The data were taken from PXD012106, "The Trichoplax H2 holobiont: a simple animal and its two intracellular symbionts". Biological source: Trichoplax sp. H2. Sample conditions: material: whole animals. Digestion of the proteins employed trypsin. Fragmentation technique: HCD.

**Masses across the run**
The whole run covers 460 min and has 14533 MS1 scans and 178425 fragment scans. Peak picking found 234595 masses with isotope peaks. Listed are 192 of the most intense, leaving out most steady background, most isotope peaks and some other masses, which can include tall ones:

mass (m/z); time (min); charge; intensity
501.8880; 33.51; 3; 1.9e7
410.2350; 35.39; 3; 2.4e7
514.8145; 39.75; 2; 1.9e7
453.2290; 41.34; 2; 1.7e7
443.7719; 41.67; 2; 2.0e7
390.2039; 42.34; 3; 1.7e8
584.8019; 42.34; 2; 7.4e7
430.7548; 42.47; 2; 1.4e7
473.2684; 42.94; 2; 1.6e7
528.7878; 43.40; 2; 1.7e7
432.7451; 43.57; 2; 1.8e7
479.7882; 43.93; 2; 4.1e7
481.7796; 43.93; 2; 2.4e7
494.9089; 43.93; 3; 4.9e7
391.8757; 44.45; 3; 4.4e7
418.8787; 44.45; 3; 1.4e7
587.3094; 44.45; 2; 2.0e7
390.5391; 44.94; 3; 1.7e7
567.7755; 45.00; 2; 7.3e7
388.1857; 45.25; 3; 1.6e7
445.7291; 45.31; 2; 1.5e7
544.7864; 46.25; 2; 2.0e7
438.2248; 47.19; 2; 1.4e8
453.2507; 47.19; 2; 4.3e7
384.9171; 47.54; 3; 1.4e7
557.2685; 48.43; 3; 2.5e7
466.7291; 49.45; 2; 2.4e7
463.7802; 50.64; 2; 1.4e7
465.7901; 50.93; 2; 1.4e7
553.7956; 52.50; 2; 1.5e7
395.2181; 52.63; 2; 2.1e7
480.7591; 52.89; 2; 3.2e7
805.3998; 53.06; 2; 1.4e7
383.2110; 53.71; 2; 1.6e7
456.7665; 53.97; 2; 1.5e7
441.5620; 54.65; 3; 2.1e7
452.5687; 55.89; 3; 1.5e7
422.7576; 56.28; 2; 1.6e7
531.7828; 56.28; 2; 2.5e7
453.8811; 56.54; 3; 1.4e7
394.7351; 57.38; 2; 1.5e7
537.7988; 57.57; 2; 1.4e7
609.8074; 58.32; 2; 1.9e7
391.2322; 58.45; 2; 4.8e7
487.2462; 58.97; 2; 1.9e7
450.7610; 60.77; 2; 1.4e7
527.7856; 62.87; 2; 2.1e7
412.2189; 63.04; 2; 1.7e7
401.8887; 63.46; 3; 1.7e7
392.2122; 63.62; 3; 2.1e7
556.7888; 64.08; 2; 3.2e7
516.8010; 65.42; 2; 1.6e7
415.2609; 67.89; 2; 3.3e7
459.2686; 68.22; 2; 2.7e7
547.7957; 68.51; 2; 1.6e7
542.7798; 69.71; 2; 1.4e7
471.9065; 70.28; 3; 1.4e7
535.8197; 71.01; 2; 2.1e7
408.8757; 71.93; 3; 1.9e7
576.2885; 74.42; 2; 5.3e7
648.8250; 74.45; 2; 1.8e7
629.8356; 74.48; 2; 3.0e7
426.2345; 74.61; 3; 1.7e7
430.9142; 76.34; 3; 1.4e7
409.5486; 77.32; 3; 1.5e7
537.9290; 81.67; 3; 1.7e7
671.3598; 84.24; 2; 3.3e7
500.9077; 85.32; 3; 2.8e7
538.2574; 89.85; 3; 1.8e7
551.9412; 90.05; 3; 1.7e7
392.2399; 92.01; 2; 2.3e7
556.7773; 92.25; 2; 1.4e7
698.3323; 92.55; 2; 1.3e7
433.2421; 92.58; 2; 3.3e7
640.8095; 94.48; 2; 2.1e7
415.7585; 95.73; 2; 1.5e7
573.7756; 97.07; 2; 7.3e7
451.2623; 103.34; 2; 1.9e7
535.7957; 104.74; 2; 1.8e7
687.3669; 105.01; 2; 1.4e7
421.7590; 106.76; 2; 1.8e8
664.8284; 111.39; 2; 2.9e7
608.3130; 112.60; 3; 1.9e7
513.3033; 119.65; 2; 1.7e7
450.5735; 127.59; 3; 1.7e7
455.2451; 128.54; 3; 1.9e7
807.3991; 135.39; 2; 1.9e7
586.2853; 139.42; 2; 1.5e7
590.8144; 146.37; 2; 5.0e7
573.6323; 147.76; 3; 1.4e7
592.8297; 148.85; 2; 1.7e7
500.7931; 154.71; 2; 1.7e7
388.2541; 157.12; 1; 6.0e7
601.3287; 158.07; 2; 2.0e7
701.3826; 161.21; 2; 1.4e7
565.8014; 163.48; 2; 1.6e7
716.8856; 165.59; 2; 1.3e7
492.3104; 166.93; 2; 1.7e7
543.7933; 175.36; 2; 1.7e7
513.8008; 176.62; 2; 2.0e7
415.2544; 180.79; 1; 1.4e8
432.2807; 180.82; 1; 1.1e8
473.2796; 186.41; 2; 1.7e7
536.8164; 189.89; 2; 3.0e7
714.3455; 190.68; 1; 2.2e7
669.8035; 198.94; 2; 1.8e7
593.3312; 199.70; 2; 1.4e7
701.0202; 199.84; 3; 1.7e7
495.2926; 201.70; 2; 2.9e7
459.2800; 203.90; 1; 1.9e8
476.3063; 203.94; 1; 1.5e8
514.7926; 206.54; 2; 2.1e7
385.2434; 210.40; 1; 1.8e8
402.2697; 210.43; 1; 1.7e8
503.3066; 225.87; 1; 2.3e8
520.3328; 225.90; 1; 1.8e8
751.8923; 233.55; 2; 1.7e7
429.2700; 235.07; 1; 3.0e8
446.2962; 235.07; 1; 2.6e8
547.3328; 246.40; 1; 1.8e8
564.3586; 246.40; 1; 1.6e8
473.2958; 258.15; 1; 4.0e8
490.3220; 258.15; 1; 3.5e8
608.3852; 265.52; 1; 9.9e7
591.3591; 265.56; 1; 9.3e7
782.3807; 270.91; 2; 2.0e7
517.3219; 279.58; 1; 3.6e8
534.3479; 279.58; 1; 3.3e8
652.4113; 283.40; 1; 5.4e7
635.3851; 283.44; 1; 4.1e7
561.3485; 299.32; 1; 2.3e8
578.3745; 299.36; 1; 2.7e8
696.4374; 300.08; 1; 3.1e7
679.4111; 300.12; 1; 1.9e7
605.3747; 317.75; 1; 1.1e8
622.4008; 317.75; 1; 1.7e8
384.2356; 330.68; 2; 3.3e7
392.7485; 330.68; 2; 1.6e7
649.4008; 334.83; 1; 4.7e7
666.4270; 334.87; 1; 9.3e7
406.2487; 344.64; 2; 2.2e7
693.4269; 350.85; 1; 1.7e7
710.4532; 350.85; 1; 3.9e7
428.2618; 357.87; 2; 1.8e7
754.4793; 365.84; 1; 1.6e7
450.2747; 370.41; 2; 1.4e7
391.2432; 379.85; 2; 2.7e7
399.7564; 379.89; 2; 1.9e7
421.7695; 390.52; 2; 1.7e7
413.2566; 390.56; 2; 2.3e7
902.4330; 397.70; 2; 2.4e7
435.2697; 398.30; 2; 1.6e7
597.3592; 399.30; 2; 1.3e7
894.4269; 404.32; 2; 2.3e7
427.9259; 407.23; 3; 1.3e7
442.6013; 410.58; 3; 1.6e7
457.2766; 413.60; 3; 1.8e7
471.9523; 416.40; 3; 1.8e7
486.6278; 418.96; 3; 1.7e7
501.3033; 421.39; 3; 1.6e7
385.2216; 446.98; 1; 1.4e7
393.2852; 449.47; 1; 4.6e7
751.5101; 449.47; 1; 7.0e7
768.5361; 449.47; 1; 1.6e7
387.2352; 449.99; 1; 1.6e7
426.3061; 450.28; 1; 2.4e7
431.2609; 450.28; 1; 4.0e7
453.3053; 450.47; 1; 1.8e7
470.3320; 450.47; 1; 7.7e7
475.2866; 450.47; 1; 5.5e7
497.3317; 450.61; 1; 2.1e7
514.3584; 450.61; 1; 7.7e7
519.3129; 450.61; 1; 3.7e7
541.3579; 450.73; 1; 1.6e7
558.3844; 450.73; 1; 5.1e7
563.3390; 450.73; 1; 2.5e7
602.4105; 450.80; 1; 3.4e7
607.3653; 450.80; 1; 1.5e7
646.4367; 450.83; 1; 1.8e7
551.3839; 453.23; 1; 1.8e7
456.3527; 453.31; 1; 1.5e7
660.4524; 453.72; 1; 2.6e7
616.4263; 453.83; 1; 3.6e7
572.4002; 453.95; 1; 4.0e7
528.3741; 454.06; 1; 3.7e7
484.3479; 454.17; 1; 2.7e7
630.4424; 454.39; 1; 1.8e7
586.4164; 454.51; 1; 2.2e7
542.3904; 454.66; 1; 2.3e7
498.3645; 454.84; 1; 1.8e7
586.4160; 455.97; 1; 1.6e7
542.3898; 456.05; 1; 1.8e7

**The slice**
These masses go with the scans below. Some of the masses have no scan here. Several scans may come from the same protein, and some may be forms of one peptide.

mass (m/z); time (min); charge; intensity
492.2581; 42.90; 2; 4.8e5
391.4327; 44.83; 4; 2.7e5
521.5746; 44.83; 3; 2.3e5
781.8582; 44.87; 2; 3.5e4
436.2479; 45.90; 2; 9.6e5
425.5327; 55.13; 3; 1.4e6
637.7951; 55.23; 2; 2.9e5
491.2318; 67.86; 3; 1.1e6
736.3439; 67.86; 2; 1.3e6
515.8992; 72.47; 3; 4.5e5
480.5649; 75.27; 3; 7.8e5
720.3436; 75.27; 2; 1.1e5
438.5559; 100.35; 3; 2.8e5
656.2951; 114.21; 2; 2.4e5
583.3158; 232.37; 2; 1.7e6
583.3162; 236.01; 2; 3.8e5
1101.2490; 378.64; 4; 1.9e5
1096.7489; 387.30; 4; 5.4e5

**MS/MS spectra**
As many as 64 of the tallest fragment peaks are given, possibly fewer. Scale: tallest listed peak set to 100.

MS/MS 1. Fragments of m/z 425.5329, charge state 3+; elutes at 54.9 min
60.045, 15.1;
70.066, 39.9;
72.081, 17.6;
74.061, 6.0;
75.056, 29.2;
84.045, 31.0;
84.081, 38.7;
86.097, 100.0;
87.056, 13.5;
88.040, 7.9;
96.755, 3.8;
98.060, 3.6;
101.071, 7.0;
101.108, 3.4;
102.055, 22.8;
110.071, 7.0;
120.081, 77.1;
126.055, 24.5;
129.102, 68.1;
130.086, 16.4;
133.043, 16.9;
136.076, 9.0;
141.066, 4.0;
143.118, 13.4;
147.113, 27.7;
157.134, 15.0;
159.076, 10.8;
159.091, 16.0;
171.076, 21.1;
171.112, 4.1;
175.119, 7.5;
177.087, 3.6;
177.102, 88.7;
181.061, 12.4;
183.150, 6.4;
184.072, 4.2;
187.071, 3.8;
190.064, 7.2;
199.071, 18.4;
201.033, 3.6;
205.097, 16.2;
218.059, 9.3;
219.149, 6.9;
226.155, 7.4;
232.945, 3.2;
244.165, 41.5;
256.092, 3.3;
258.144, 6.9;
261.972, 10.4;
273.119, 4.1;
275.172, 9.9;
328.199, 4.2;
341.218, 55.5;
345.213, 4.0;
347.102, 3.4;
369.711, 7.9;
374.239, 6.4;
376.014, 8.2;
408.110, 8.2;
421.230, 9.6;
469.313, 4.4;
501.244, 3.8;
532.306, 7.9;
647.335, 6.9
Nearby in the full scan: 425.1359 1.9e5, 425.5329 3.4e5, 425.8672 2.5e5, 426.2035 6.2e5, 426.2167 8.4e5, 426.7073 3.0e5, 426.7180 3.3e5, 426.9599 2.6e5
Hits:
* ESGC[Carbamidomethyl]GEWKPPK	secure, 99%
Source protein: Calnexin (TRIADDRAFT_50321, B3RYH9, Trichoplax adhaerens)
Interpreted peaks:
m/z 129.102: y(1)-H2O
m/z 341.218: y(3)
m/z 244.165: y(2)
m/z 70.066: immonium P
m/z 84.081: immonium K-NH3
m/z 84.045: immonium E-H2O
m/z 147.113: y(1)
m/z 102.055: a(1)
m/z 199.071: b(2)-H2O
m/z 133.043: immonium C(cam)
m/z 130.086: y(1)-NH3
m/z 159.091: immonium W
m/z 60.045: immonium S
m/z 421.230: y(7)²⁺
m/z 226.155: y(2)-H2O
m/z 74.061: y(1)²⁺
m/z 469.313: y(4)
m/z 328.199: y(5)²⁺
m/z 171.112: y(3)²⁺
m/z 501.244: y(8)²⁺
m/z 101.108: immonium K
m/z 347.102: int C[Carbamidomethyl]GE
m/z 256.092: b(3)-H2O

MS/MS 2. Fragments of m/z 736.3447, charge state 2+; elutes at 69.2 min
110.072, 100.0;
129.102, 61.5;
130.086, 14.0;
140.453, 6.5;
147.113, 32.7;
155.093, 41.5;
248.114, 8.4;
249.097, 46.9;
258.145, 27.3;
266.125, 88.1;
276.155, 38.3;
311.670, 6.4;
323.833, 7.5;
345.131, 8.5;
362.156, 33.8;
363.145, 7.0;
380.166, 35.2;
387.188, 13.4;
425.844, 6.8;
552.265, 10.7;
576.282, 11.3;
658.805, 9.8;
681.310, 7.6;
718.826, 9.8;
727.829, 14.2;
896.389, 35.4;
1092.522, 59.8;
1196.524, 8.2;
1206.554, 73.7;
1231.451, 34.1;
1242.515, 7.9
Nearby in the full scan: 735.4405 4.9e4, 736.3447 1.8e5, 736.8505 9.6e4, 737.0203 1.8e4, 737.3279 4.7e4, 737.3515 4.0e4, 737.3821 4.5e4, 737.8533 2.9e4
Hits:
* HQNPVTNEFEEK	secure, 99%
Source protein: Calnexin (TRIADDRAFT_50321, B3RYH9, Trichoplax adhaerens)
Interpreted peaks:
m/z 110.072: immonium H
m/z 266.125: b(2)
m/z 1206.554: y(10)
m/z 129.102: y(1)-H2O
m/z 1092.522: y(9)
m/z 249.097: b(2)-NH3
m/z 276.155: y(2)
m/z 896.389: y(7)
m/z 380.166: b(3)
m/z 362.156: b(3)-H2O
m/z 147.113: y(1)
m/z 258.145: y(2)-H2O
m/z 727.829: prec-NH3²⁺
m/z 130.086: y(1)-NH3
m/z 387.188: y(3)-H2O
m/z 576.282: b(5)
m/z 552.265: y(4)
m/z 658.805: y(11)-H2O²⁺
m/z 248.114: b(2)-H2O
m/z 1196.524: b(10)
m/z 681.310: y(5)
m/z 363.145: b(3)-NH3

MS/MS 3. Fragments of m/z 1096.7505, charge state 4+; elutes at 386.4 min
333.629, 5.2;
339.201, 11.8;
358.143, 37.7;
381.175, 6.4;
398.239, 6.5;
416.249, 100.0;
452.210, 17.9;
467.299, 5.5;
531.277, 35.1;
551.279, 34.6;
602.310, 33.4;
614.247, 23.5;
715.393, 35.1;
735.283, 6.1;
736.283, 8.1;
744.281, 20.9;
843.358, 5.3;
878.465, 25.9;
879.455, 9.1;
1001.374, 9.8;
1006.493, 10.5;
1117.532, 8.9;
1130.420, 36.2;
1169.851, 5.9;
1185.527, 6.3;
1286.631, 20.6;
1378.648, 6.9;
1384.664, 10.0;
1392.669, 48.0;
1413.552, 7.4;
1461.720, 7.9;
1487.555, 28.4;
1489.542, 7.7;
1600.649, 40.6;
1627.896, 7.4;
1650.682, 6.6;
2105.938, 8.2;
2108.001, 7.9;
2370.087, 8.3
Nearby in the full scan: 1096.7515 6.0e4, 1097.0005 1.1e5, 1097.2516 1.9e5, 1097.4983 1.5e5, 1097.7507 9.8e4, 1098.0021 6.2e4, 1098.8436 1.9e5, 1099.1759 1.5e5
Hits:
* KPDDWDEDEPMEIPDPAAVKPESWLDDEQQYIADPTAK	probable, 90%
Source protein: Calnexin (TRIADDRAFT_50321, B3RYH9, Trichoplax adhaerens)
Interpreted peaks:
m/z 416.249: y(4)
m/z 1392.669: y(25)²⁺
m/z 1600.649: b(13)
m/z 358.143: int EPM
m/z 1130.420: b(9)
m/z 715.393: y(7)
m/z 531.277: y(5)
m/z 551.279: int PDPAAV
m/z 602.310: y(6)
m/z 1487.555: b(12)
m/z 878.465: y(8)
m/z 614.247: b(10)²⁺
m/z 744.281: b(12)²⁺
m/z 1286.631: y(23)²⁺
m/z 452.210: int PDPAA
m/z 339.201: int PAAV
m/z 1001.374: b(8)
m/z 1117.532: y(19)²⁺
m/z 2105.938: y(18)
m/z 1378.648: y(12)
m/z 398.239: y(4)-H2O
m/z 381.175: int PDPA
m/z 735.283: b(12)-H2O²⁺
m/z 467.299: int PAAVK

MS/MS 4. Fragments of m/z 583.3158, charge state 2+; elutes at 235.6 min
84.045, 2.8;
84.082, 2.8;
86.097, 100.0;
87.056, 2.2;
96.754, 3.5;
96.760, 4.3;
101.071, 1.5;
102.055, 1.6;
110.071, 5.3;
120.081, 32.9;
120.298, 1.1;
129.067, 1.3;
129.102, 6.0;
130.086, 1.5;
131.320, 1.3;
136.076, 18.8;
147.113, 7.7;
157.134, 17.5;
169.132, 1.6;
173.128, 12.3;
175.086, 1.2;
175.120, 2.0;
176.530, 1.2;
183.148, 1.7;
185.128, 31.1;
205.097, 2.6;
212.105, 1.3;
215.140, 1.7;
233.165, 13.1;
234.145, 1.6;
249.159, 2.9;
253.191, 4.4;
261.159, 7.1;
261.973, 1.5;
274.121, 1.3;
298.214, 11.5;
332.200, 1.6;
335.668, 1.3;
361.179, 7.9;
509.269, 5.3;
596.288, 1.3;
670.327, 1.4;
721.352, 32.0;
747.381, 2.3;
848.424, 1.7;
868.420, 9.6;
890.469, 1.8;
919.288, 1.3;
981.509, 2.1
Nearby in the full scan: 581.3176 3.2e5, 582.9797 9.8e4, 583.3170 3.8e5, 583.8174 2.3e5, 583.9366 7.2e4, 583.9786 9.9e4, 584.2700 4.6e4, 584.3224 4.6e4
Hits:
* LAIFPDNTFK	secure, 99%
Source protein: Calnexin (TRIADDRAFT_50321, B3RYH9, Trichoplax adhaerens)
Interpreted peaks:
m/z 86.097: immonium L/I
m/z 120.081: immonium F
m/z 721.352: y(6)
m/z 185.128: b(2)
m/z 157.134: a(2)
m/z 233.165: int IF-CO
m/z 298.214: b(3)
m/z 868.420: y(7)
m/z 361.179: y(6)²⁺
m/z 147.113: y(1)
m/z 261.159: int IF
m/z 129.102: y(1)-H2O
m/z 509.269: y(4)
m/z 84.082: immonium K-NH3
m/z 87.056: immonium N
m/z 981.509: y(8)
m/z 332.200: int AIF
m/z 130.086: y(1)-NH3

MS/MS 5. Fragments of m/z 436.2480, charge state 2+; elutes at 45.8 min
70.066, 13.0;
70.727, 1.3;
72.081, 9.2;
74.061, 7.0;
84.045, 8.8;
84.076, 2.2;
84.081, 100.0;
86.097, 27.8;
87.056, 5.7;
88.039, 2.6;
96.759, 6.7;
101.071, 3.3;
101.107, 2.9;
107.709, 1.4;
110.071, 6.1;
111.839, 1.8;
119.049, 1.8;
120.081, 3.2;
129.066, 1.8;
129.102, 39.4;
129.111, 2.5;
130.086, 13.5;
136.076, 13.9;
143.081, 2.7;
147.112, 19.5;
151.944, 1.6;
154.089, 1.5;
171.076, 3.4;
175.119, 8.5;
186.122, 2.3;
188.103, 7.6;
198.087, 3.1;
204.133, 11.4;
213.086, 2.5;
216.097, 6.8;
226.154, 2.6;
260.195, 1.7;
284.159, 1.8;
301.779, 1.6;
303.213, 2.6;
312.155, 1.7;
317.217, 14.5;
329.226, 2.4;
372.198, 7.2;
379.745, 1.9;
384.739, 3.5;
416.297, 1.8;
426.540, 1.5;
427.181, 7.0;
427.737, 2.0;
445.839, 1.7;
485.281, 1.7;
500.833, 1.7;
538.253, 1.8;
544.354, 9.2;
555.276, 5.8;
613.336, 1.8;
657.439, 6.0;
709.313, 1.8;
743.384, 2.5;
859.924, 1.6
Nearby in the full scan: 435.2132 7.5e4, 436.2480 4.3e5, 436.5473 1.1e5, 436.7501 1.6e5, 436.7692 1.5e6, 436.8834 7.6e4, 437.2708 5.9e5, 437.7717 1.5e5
Hits:
* KPDVDIGK	secure, 98%
Source protein: Calnexin (TRIADDRAFT_50321, B3RYH9, Trichoplax adhaerens)
Interpreted peaks:
m/z 84.081: immonium K-NH3
m/z 129.102: y(1)-H2O
m/z 86.097: immonium L/I
m/z 147.112: y(1)
m/z 317.217: y(3)
m/z 130.086: y(1)-NH3
m/z 70.066: immonium P
m/z 204.133: y(2)
m/z 72.081: immonium V
m/z 372.198: y(7)²⁺
m/z 427.181: int PDVD
m/z 555.276: b(5)
m/z 101.107: a(1)
m/z 88.039: immonium D
m/z 226.154: b(2)
m/z 743.384: y(7)
m/z 186.122: y(2)-H2O
m/z 427.737: prec-NH3²⁺
m/z 538.253: b(5)-NH3
m/z 312.155: int PDV

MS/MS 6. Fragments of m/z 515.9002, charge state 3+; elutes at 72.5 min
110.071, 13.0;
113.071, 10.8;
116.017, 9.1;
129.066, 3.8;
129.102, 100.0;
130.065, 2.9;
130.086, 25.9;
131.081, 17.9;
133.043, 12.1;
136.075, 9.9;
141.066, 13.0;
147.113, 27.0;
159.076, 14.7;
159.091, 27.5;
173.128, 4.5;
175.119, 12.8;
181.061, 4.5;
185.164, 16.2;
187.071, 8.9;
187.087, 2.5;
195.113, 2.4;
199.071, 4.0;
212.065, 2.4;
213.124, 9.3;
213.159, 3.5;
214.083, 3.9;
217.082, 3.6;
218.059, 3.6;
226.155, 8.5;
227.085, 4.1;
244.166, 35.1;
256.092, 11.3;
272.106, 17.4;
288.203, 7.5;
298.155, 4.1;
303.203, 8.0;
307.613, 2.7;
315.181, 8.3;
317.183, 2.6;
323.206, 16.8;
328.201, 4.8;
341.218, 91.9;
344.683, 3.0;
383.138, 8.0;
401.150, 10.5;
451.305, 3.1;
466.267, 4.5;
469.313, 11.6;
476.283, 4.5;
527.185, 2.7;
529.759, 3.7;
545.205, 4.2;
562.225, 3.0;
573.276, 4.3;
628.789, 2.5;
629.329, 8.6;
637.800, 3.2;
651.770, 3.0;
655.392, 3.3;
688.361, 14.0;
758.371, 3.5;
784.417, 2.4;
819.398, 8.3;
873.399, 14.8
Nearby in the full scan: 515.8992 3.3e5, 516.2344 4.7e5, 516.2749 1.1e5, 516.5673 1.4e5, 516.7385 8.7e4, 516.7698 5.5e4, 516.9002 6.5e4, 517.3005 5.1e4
Compared with scan 1, this peptide measures about 271.10 Da heavier. Shared peaks include scan 1's y(1), y(2), y(3), y(4) and y(5)²⁺.
Hits:
* C[Pyro-carbamidomethyl]KESGC[Carbamidomethyl]GEWKPPK	favoured, 75%
Source protein: Calnexin (TRIADDRAFT_50321, B3RYH9, Trichoplax adhaerens), if the peptide is right
Interpreted peaks:
m/z 129.102: y(1)-H2O
m/z 341.218: y(3)
m/z 244.166: y(2)
m/z 159.091: immonium W
m/z 147.113: y(1)
m/z 130.086: y(1)-NH3
m/z 272.106: b(2)
m/z 323.206: y(3)-H2O
m/z 159.076: int GE-CO
m/z 133.043: immonium C(cam)
m/z 469.313: y(4)
m/z 401.150: b(3)
m/z 116.017: a(1)
m/z 187.071: int GE
m/z 226.155: y(2)-H2O
m/z 315.181: int WK
m/z 383.138: b(3)-H2O
m/z 328.201: y(5)²⁺
m/z 573.276: y(10)²⁺
m/z 545.205: b(5)
m/z 199.071: int ES-H2O
m/z 529.759: y(9)²⁺
m/z 217.082: int ES
m/z 218.059: int GC[Carbamidomethyl]
m/z 655.392: y(5)
m/z 637.800: y(11)²⁺
m/z 451.305: y(4)-H2O
m/z 651.770: b(11)²⁺
m/z 527.185: b(5)-H2O
m/z 628.789: y(11)-H2O²⁺
m/z 195.113: int PP

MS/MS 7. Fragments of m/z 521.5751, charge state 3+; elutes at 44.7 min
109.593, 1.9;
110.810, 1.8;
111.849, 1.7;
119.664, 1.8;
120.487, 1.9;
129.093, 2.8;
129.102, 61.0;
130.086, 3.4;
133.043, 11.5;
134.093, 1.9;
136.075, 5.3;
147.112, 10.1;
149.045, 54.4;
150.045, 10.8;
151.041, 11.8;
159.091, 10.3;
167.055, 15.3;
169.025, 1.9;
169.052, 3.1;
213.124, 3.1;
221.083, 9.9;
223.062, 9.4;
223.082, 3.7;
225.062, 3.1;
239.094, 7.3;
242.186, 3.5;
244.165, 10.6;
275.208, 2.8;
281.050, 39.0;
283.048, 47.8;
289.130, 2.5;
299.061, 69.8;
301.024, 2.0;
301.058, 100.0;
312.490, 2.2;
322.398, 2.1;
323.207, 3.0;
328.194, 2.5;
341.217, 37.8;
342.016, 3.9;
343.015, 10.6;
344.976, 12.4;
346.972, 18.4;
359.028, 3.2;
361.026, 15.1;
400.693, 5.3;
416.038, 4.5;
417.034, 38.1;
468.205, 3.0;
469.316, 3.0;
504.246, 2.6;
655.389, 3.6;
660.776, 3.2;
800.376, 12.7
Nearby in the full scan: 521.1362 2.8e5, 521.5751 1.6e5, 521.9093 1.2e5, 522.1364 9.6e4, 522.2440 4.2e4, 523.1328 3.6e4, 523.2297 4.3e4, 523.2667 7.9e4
Against scan 1, this peptide measures about 288.13 Da heavier. The peaks in common include that scan's y(1), y(2), y(3), y(4) and y(5)²⁺.
Hits:
* C[Carbamidomethyl]KESGC[Carbamidomethyl]GEWKPPK	probable, 90%
Source protein: Calnexin (TRIADDRAFT_50321, B3RYH9, Trichoplax adhaerens)
Interpreted peaks:
m/z 129.102: y(1)-H2O
m/z 341.217: y(3)
m/z 133.043: a(1)
m/z 244.165: y(2)
m/z 159.091: immonium W
m/z 147.112: y(1)
m/z 655.389: y(5)
m/z 130.086: y(1)-NH3
m/z 323.207: y(3)-H2O
m/z 469.316: y(4)
m/z 328.194: y(5)²⁺
m/z 289.130: b(2)

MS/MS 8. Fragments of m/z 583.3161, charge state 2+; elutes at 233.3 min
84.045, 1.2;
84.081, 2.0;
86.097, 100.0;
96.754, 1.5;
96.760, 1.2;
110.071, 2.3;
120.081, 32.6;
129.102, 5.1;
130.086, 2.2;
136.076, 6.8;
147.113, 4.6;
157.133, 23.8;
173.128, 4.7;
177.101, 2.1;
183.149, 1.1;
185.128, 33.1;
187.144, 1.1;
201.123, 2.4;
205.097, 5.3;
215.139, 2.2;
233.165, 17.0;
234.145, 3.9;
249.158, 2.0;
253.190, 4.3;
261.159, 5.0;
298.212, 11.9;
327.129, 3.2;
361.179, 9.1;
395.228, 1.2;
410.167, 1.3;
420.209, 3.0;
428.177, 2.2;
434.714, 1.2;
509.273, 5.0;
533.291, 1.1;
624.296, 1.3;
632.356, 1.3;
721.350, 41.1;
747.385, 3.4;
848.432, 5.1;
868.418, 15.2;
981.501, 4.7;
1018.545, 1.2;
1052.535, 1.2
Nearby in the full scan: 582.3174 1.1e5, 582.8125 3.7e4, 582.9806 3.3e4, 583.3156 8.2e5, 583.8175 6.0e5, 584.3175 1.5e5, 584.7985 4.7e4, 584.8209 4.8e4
Same precursor as scan 4, but 2 min earlier. Shared peaks include that scan's b(2), b(3), y(1), y(4), y(6), y(6)²⁺, y(7) and y(8).
Hits:
* LAIFPDNTFK	secure, 99%
Source protein: Calnexin (TRIADDRAFT_50321, B3RYH9, Trichoplax adhaerens)
Interpreted peaks:
m/z 86.097: immonium L/I
m/z 721.350: y(6)
m/z 185.128: b(2)
m/z 120.081: immonium F
m/z 157.133: a(2)
m/z 233.165: int IF-CO
m/z 868.418: y(7)
m/z 298.212: b(3)
m/z 361.179: y(6)²⁺
m/z 129.102: y(1)-H2O
m/z 261.159: int IF
m/z 509.273: y(4)
m/z 981.501: y(8)
m/z 147.113: y(1)
m/z 327.129: int PDN
m/z 428.177: int PDNT
m/z 130.086: y(1)-NH3
m/z 84.081: immonium K-NH3
m/z 624.296: y(5)
m/z 434.714: y(7)²⁺
m/z 1052.535: y(9)
m/z 395.228: y(3)

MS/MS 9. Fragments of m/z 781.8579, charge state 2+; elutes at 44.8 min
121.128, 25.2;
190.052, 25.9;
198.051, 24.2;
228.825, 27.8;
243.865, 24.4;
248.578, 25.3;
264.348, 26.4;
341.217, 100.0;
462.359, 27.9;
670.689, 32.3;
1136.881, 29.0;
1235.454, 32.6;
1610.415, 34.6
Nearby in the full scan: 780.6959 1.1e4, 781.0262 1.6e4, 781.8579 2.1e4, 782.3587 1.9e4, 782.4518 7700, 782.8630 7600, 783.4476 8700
Hits:
* C[Carbamidomethyl]KESGC[Carbamidomethyl]GEWKPPK	uncertain, 60%
Source protein: Calnexin (TRIADDRAFT_50321, B3RYH9, Trichoplax adhaerens), if the peptide is right
Interpreted peaks:
m/z 341.217: y(3)

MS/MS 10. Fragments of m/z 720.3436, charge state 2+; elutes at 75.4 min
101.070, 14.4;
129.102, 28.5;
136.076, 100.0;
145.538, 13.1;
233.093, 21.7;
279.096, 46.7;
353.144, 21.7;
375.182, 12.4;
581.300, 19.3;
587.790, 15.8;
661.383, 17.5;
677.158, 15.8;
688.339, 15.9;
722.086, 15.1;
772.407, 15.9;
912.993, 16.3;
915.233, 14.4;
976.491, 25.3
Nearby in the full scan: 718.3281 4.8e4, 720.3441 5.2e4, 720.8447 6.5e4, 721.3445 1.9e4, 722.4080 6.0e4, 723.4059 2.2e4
Hits:
* YDGQWEVEGTKK	probable, 90%
Source protein: Calnexin (TRIADDRAFT_50321, B3RYH9, Trichoplax adhaerens)
Interpreted peaks:
m/z 136.076: immonium Y
m/z 279.096: b(2)
m/z 129.102: y(1)-H2O
m/z 976.491: y(8)
m/z 581.300: y(10)²⁺
m/z 661.383: y(6)
m/z 772.407: y(7)-H2O
m/z 101.070: immonium Q

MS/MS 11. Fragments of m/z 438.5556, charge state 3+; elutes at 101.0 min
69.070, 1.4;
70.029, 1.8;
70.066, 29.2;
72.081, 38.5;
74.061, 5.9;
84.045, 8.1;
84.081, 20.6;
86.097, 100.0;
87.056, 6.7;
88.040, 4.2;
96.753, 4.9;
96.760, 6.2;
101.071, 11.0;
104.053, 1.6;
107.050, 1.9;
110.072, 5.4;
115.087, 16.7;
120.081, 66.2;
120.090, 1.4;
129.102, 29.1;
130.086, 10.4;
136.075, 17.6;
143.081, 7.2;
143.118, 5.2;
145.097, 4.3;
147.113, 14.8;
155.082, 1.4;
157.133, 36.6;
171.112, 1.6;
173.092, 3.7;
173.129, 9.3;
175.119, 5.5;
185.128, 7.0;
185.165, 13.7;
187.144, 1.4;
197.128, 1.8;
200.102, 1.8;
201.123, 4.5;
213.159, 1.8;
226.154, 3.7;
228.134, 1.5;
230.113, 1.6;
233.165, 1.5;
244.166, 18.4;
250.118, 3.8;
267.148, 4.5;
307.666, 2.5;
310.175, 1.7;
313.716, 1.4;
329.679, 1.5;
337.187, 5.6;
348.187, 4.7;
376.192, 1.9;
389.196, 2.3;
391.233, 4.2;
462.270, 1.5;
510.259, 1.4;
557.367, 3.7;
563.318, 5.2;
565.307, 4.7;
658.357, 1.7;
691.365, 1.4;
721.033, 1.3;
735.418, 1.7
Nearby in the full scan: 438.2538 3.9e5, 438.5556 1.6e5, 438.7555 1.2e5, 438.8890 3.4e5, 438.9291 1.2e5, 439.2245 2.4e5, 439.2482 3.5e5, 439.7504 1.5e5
Hits: unknown

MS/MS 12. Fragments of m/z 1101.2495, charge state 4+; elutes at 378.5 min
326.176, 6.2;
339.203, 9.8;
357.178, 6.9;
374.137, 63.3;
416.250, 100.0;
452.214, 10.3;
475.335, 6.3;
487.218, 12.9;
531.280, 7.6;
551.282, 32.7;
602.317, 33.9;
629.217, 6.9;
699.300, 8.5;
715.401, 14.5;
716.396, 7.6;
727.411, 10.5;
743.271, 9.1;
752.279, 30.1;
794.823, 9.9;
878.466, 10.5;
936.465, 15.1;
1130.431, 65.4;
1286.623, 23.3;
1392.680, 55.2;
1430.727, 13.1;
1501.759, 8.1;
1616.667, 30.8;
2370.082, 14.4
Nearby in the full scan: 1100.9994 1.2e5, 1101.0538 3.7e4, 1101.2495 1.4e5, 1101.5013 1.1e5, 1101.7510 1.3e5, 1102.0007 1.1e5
Hits:
* KPDDWDEDEPM[Oxidation]EIPDPAAVKPESWLDDEQQYIADPTAK isolated at M+2	uncertain, 60%
Source protein: Calnexin (TRIADDRAFT_50321, B3RYH9, Trichoplax adhaerens), if the peptide is right
Interpreted peaks:
m/z 416.250: y(4)
m/z 1130.431: b(9)
m/z 374.137: int EPM[Oxidation]
m/z 1392.680: y(25)²⁺
m/z 602.317: y(6)
m/z 551.282: int PDPAAV
m/z 752.279: b(12)²⁺
m/z 715.401: y(7)
m/z 878.466: y(8)
m/z 452.214: int PDPAA
m/z 339.203: int PAAV
m/z 699.300: int PM[Oxidation]EIPD
m/z 531.280: y(5)

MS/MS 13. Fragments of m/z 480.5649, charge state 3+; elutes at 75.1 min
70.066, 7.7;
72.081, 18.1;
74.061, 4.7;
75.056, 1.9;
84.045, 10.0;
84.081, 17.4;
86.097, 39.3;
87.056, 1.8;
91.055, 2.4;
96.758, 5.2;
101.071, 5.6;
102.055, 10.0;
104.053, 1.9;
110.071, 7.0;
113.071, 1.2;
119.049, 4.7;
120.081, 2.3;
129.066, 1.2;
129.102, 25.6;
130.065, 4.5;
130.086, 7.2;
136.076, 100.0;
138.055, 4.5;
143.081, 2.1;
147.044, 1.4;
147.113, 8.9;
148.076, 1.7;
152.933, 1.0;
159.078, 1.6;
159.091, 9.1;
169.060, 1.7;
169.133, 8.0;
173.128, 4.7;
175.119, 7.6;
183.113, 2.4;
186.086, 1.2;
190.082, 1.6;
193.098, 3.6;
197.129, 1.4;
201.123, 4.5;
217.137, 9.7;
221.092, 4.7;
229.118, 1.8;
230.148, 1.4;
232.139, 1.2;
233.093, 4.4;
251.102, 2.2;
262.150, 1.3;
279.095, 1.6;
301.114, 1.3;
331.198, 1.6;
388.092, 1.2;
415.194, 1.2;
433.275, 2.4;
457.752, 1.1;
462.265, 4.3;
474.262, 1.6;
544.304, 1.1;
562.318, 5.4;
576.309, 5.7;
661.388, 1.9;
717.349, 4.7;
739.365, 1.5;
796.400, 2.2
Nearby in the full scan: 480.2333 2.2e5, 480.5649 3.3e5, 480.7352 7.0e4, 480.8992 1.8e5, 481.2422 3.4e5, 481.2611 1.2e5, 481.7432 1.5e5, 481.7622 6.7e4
Hits:
* YDGQWEVEGTKK	probable, 90%
Source protein: Calnexin (TRIADDRAFT_50321, B3RYH9, Trichoplax adhaerens)
Interpreted peaks:
m/z 136.076: immonium Y
m/z 129.102: y(1)-H2O
m/z 72.081: immonium V
m/z 84.081: immonium K-NH3
m/z 102.055: immonium E
m/z 84.045: immonium E-H2O
m/z 159.091: immonium W
m/z 147.113: y(1)
m/z 130.086: y(1)-NH3
m/z 101.071: immonium Q
m/z 562.318: y(5)
m/z 74.061: y(1)²⁺
m/z 433.275: y(4)
m/z 251.102: a(2)
m/z 661.388: y(6)
m/z 279.095: b(2)
m/z 331.198: y(6)²⁺
m/z 301.114: int DGQ
m/z 415.194: int WEV
m/z 544.304: y(5)-H2O

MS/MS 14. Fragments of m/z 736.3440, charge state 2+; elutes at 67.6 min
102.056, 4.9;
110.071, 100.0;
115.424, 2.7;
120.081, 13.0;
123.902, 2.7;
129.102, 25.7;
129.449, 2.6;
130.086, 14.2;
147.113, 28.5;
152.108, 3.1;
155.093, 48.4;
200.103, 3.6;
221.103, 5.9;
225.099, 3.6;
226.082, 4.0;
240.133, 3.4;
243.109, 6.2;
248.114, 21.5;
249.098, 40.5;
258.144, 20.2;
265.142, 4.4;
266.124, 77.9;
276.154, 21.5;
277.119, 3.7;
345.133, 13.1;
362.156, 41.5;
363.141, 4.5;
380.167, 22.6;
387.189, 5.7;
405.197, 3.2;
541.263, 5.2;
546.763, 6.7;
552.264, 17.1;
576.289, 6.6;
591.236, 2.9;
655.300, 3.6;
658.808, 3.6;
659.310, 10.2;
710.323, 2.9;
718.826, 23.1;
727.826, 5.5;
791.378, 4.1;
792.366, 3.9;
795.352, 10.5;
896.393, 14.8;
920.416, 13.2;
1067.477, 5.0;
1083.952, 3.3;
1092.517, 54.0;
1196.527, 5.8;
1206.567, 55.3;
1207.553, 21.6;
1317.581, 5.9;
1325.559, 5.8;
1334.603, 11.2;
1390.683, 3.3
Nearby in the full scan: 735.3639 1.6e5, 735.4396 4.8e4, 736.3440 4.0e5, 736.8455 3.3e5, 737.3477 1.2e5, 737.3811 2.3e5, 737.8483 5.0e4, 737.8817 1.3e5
The same precursor as scan 2, but 2 min earlier. The peaks in common include scan 2's b(5), b(10), y(1), y(2), y(4), y(7), y(9) and y(10).
Hits:
* HQNPVTNEFEEK	secure, 99%
Source protein: Calnexin (TRIADDRAFT_50321, B3RYH9, Trichoplax adhaerens)
Interpreted peaks:
m/z 110.071: immonium H
m/z 266.124: b(2)
m/z 1206.567: y(10)
m/z 1092.517: y(9)
m/z 362.156: b(3)-H2O
m/z 249.098: b(2)-NH3
m/z 147.113: y(1)
m/z 129.102: y(1)-H2O
m/z 380.167: b(3)
m/z 248.114: b(2)-H2O
m/z 276.154: y(2)
m/z 258.144: y(2)-H2O
m/z 552.264: y(4)
m/z 896.393: y(7)
m/z 130.086: y(1)-NH3
m/z 920.416: b(8)
m/z 120.081: immonium F
m/z 1334.603: y(11)
m/z 795.352: y(6)
m/z 546.763: y(9)²⁺
m/z 576.289: b(5)
m/z 243.109: int QN
m/z 1317.581: y(11)-NH3
m/z 1196.527: b(10)
m/z 1325.559: b(11)
m/z 387.189: y(3)-H2O
m/z 727.826: prec-NH3²⁺
m/z 541.263: int PVTNE
m/z 1067.477: b(9)
m/z 102.056: immonium E
m/z 363.141: b(3)-NH3
m/z 791.378: b(7)
m/z 277.119: int EF
m/z 658.808: y(11)-H2O²⁺
m/z 405.197: y(3)

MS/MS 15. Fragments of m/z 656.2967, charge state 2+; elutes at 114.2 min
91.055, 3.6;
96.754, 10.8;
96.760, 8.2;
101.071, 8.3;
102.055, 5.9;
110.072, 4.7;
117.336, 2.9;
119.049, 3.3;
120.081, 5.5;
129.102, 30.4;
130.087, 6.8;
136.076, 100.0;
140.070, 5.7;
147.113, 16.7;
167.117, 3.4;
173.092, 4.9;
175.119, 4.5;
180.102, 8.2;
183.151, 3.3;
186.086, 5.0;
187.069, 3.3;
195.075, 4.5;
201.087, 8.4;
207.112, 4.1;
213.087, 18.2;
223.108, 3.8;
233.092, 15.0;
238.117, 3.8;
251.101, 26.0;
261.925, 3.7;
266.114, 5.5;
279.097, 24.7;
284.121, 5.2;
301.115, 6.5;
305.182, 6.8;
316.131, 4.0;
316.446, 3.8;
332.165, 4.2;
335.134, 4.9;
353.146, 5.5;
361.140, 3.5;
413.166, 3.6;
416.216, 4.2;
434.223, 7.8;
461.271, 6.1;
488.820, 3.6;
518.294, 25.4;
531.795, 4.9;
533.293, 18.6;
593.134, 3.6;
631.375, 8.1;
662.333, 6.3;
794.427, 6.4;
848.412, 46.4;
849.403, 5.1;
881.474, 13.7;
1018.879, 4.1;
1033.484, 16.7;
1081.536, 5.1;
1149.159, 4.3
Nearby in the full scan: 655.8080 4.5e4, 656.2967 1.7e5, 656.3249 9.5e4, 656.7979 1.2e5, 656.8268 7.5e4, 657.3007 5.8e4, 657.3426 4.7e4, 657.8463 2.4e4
Relative to scan 10, this peptide measures about 128.09 Da lighter. Recurring here: that scan's b(2). Moved by the same mass: scan 10's y(6) to 533.293 (y(5) here), y(8) to 848.412 (y(7) here).
Hits:
* YDGQWEVEGTK	secure, 99%
Source protein: Calnexin (TRIADDRAFT_50321, B3RYH9, Trichoplax adhaerens)
Interpreted peaks:
m/z 136.076: immonium Y
m/z 848.412: y(7)
m/z 129.102: y(1)-H2O
m/z 251.101: a(2)
m/z 279.097: b(2)
m/z 533.293: y(5)
m/z 147.113: y(1)
m/z 1033.484: y(9)
m/z 101.071: immonium Q
m/z 434.223: y(4)
m/z 305.182: y(3)
m/z 130.087: y(1)-NH3
m/z 301.115: int DGQ
m/z 662.333: y(6)
m/z 102.055: immonium E
m/z 186.086: int GQ
m/z 416.216: y(4)-H2O
m/z 316.131: int WE
m/z 187.069: int EG
Further peaks fit a co-eluting peptide: ETAESYIGSQVK, charge 2, m/z 656.33; its peaks: y(4) 461.271, y(5) 518.294, y(6) 631.375, y(8) 881.474

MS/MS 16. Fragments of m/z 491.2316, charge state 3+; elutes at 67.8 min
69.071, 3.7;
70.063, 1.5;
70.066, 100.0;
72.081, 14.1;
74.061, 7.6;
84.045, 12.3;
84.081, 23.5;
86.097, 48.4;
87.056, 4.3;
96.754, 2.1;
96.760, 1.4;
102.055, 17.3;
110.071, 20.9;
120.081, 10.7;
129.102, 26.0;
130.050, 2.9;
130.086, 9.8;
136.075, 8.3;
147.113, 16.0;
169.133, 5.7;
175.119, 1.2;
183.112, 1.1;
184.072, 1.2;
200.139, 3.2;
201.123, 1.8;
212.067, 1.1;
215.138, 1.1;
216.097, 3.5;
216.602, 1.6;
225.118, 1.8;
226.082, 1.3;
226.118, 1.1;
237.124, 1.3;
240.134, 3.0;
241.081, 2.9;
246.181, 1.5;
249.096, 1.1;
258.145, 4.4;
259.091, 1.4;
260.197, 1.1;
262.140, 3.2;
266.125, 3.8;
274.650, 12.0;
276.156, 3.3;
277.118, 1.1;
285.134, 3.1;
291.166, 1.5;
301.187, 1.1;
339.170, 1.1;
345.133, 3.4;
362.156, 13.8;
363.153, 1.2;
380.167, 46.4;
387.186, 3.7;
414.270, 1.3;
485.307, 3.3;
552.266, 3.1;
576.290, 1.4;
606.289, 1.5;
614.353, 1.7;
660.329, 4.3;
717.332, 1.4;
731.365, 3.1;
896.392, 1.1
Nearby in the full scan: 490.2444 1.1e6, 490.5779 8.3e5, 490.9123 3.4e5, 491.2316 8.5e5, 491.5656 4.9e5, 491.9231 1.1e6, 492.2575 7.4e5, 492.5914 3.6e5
The same neutral mass as scan 14, at another charge and at about the same time. Recurring here: that scan's b(2), b(3), b(5), y(1), y(2), y(4) and y(7).
Hits:
* HQNPVTNEFEEK	secure, 99%
Source protein: Calnexin (TRIADDRAFT_50321, B3RYH9, Trichoplax adhaerens)
Interpreted peaks:
m/z 70.066: immonium P
m/z 380.167: b(3)
m/z 129.102: y(1)-H2O
m/z 84.081: immonium K-NH3
m/z 110.071: immonium H
m/z 102.055: immonium E
m/z 147.113: y(1)
m/z 72.081: immonium V
m/z 362.156: b(3)-H2O
m/z 84.045: immonium E-H2O
m/z 120.081: immonium F
m/z 130.086: y(1)-NH3
m/z 74.061: y(1)²⁺
m/z 258.145: y(2)-H2O
m/z 87.056: immonium N
m/z 266.125: b(2)
m/z 387.186: y(3)-H2O
m/z 216.097: int TN
m/z 276.156: y(2)
m/z 552.266: y(4)
m/z 241.081: int EE-H2O
m/z 201.123: int VT
m/z 576.290: b(5)
m/z 259.091: int EE
m/z 896.392: y(7)
m/z 339.170: b(6)²⁺
m/z 277.118: int EF
m/z 183.112: int VT-H2O
m/z 249.096: b(2)-NH3

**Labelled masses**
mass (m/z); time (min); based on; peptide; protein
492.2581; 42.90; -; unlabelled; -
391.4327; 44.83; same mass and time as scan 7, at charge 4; C[Carbamidomethyl]KESGC[Carbamidomethyl]GEWKPPK; Calnexin (B3RYH9)
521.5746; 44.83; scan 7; C[Carbamidomethyl]KESGC[Carbamidomethyl]GEWKPPK; Calnexin (B3RYH9)
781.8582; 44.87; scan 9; C[Carbamidomethyl]KESGC[Carbamidomethyl]GEWKPPK (uncertain); Calnexin (B3RYH9), if the peptide is right
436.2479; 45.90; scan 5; KPDVDIGK; Calnexin (B3RYH9)
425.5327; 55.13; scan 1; ESGC[Carbamidomethyl]GEWKPPK; Calnexin (B3RYH9)
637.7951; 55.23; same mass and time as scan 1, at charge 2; ESGC[Carbamidomethyl]GEWKPPK; Calnexin (B3RYH9)
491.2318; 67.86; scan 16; HQNPVTNEFEEK; Calnexin (B3RYH9)
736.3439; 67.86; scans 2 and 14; HQNPVTNEFEEK; Calnexin (B3RYH9)
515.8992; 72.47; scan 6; C[Pyro-carbamidomethyl]KESGC[Carbamidomethyl]GEWKPPK (uncertain); Calnexin (B3RYH9), if the peptide is right
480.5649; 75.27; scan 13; YDGQWEVEGTKK; Calnexin (B3RYH9)
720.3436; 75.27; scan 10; YDGQWEVEGTKK; Calnexin (B3RYH9)
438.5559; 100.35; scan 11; unlabelled; -
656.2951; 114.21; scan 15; YDGQWEVEGTK; Calnexin (B3RYH9)
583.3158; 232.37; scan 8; LAIFPDNTFK; Calnexin (B3RYH9)
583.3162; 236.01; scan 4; LAIFPDNTFK; Calnexin (B3RYH9)
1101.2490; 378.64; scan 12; KPDDWDEDEPM[Oxidation]EIPDPAAVKPESWLDDEQQYIADPTAK isolated at M+2 (uncertain); Calnexin (B3RYH9), if the peptide is right
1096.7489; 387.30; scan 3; KPDDWDEDEPMEIPDPAAVKPESWLDDEQQYIADPTAK; Calnexin (B3RYH9)

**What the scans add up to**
- Scans 1, 2, 3, 4, 5, 7, 8, 10, 13, 14, 15 and 16: 8 peptides of Calnexin (TRIADDRAFT_50321, B3RYH9, Trichoplax adhaerens). These scans cover residues 24-35, 130-141, 145-152, 163-172, 223-260 and 283-295 of its 453 residues. Scans 6, 9 and 12 may belong here too.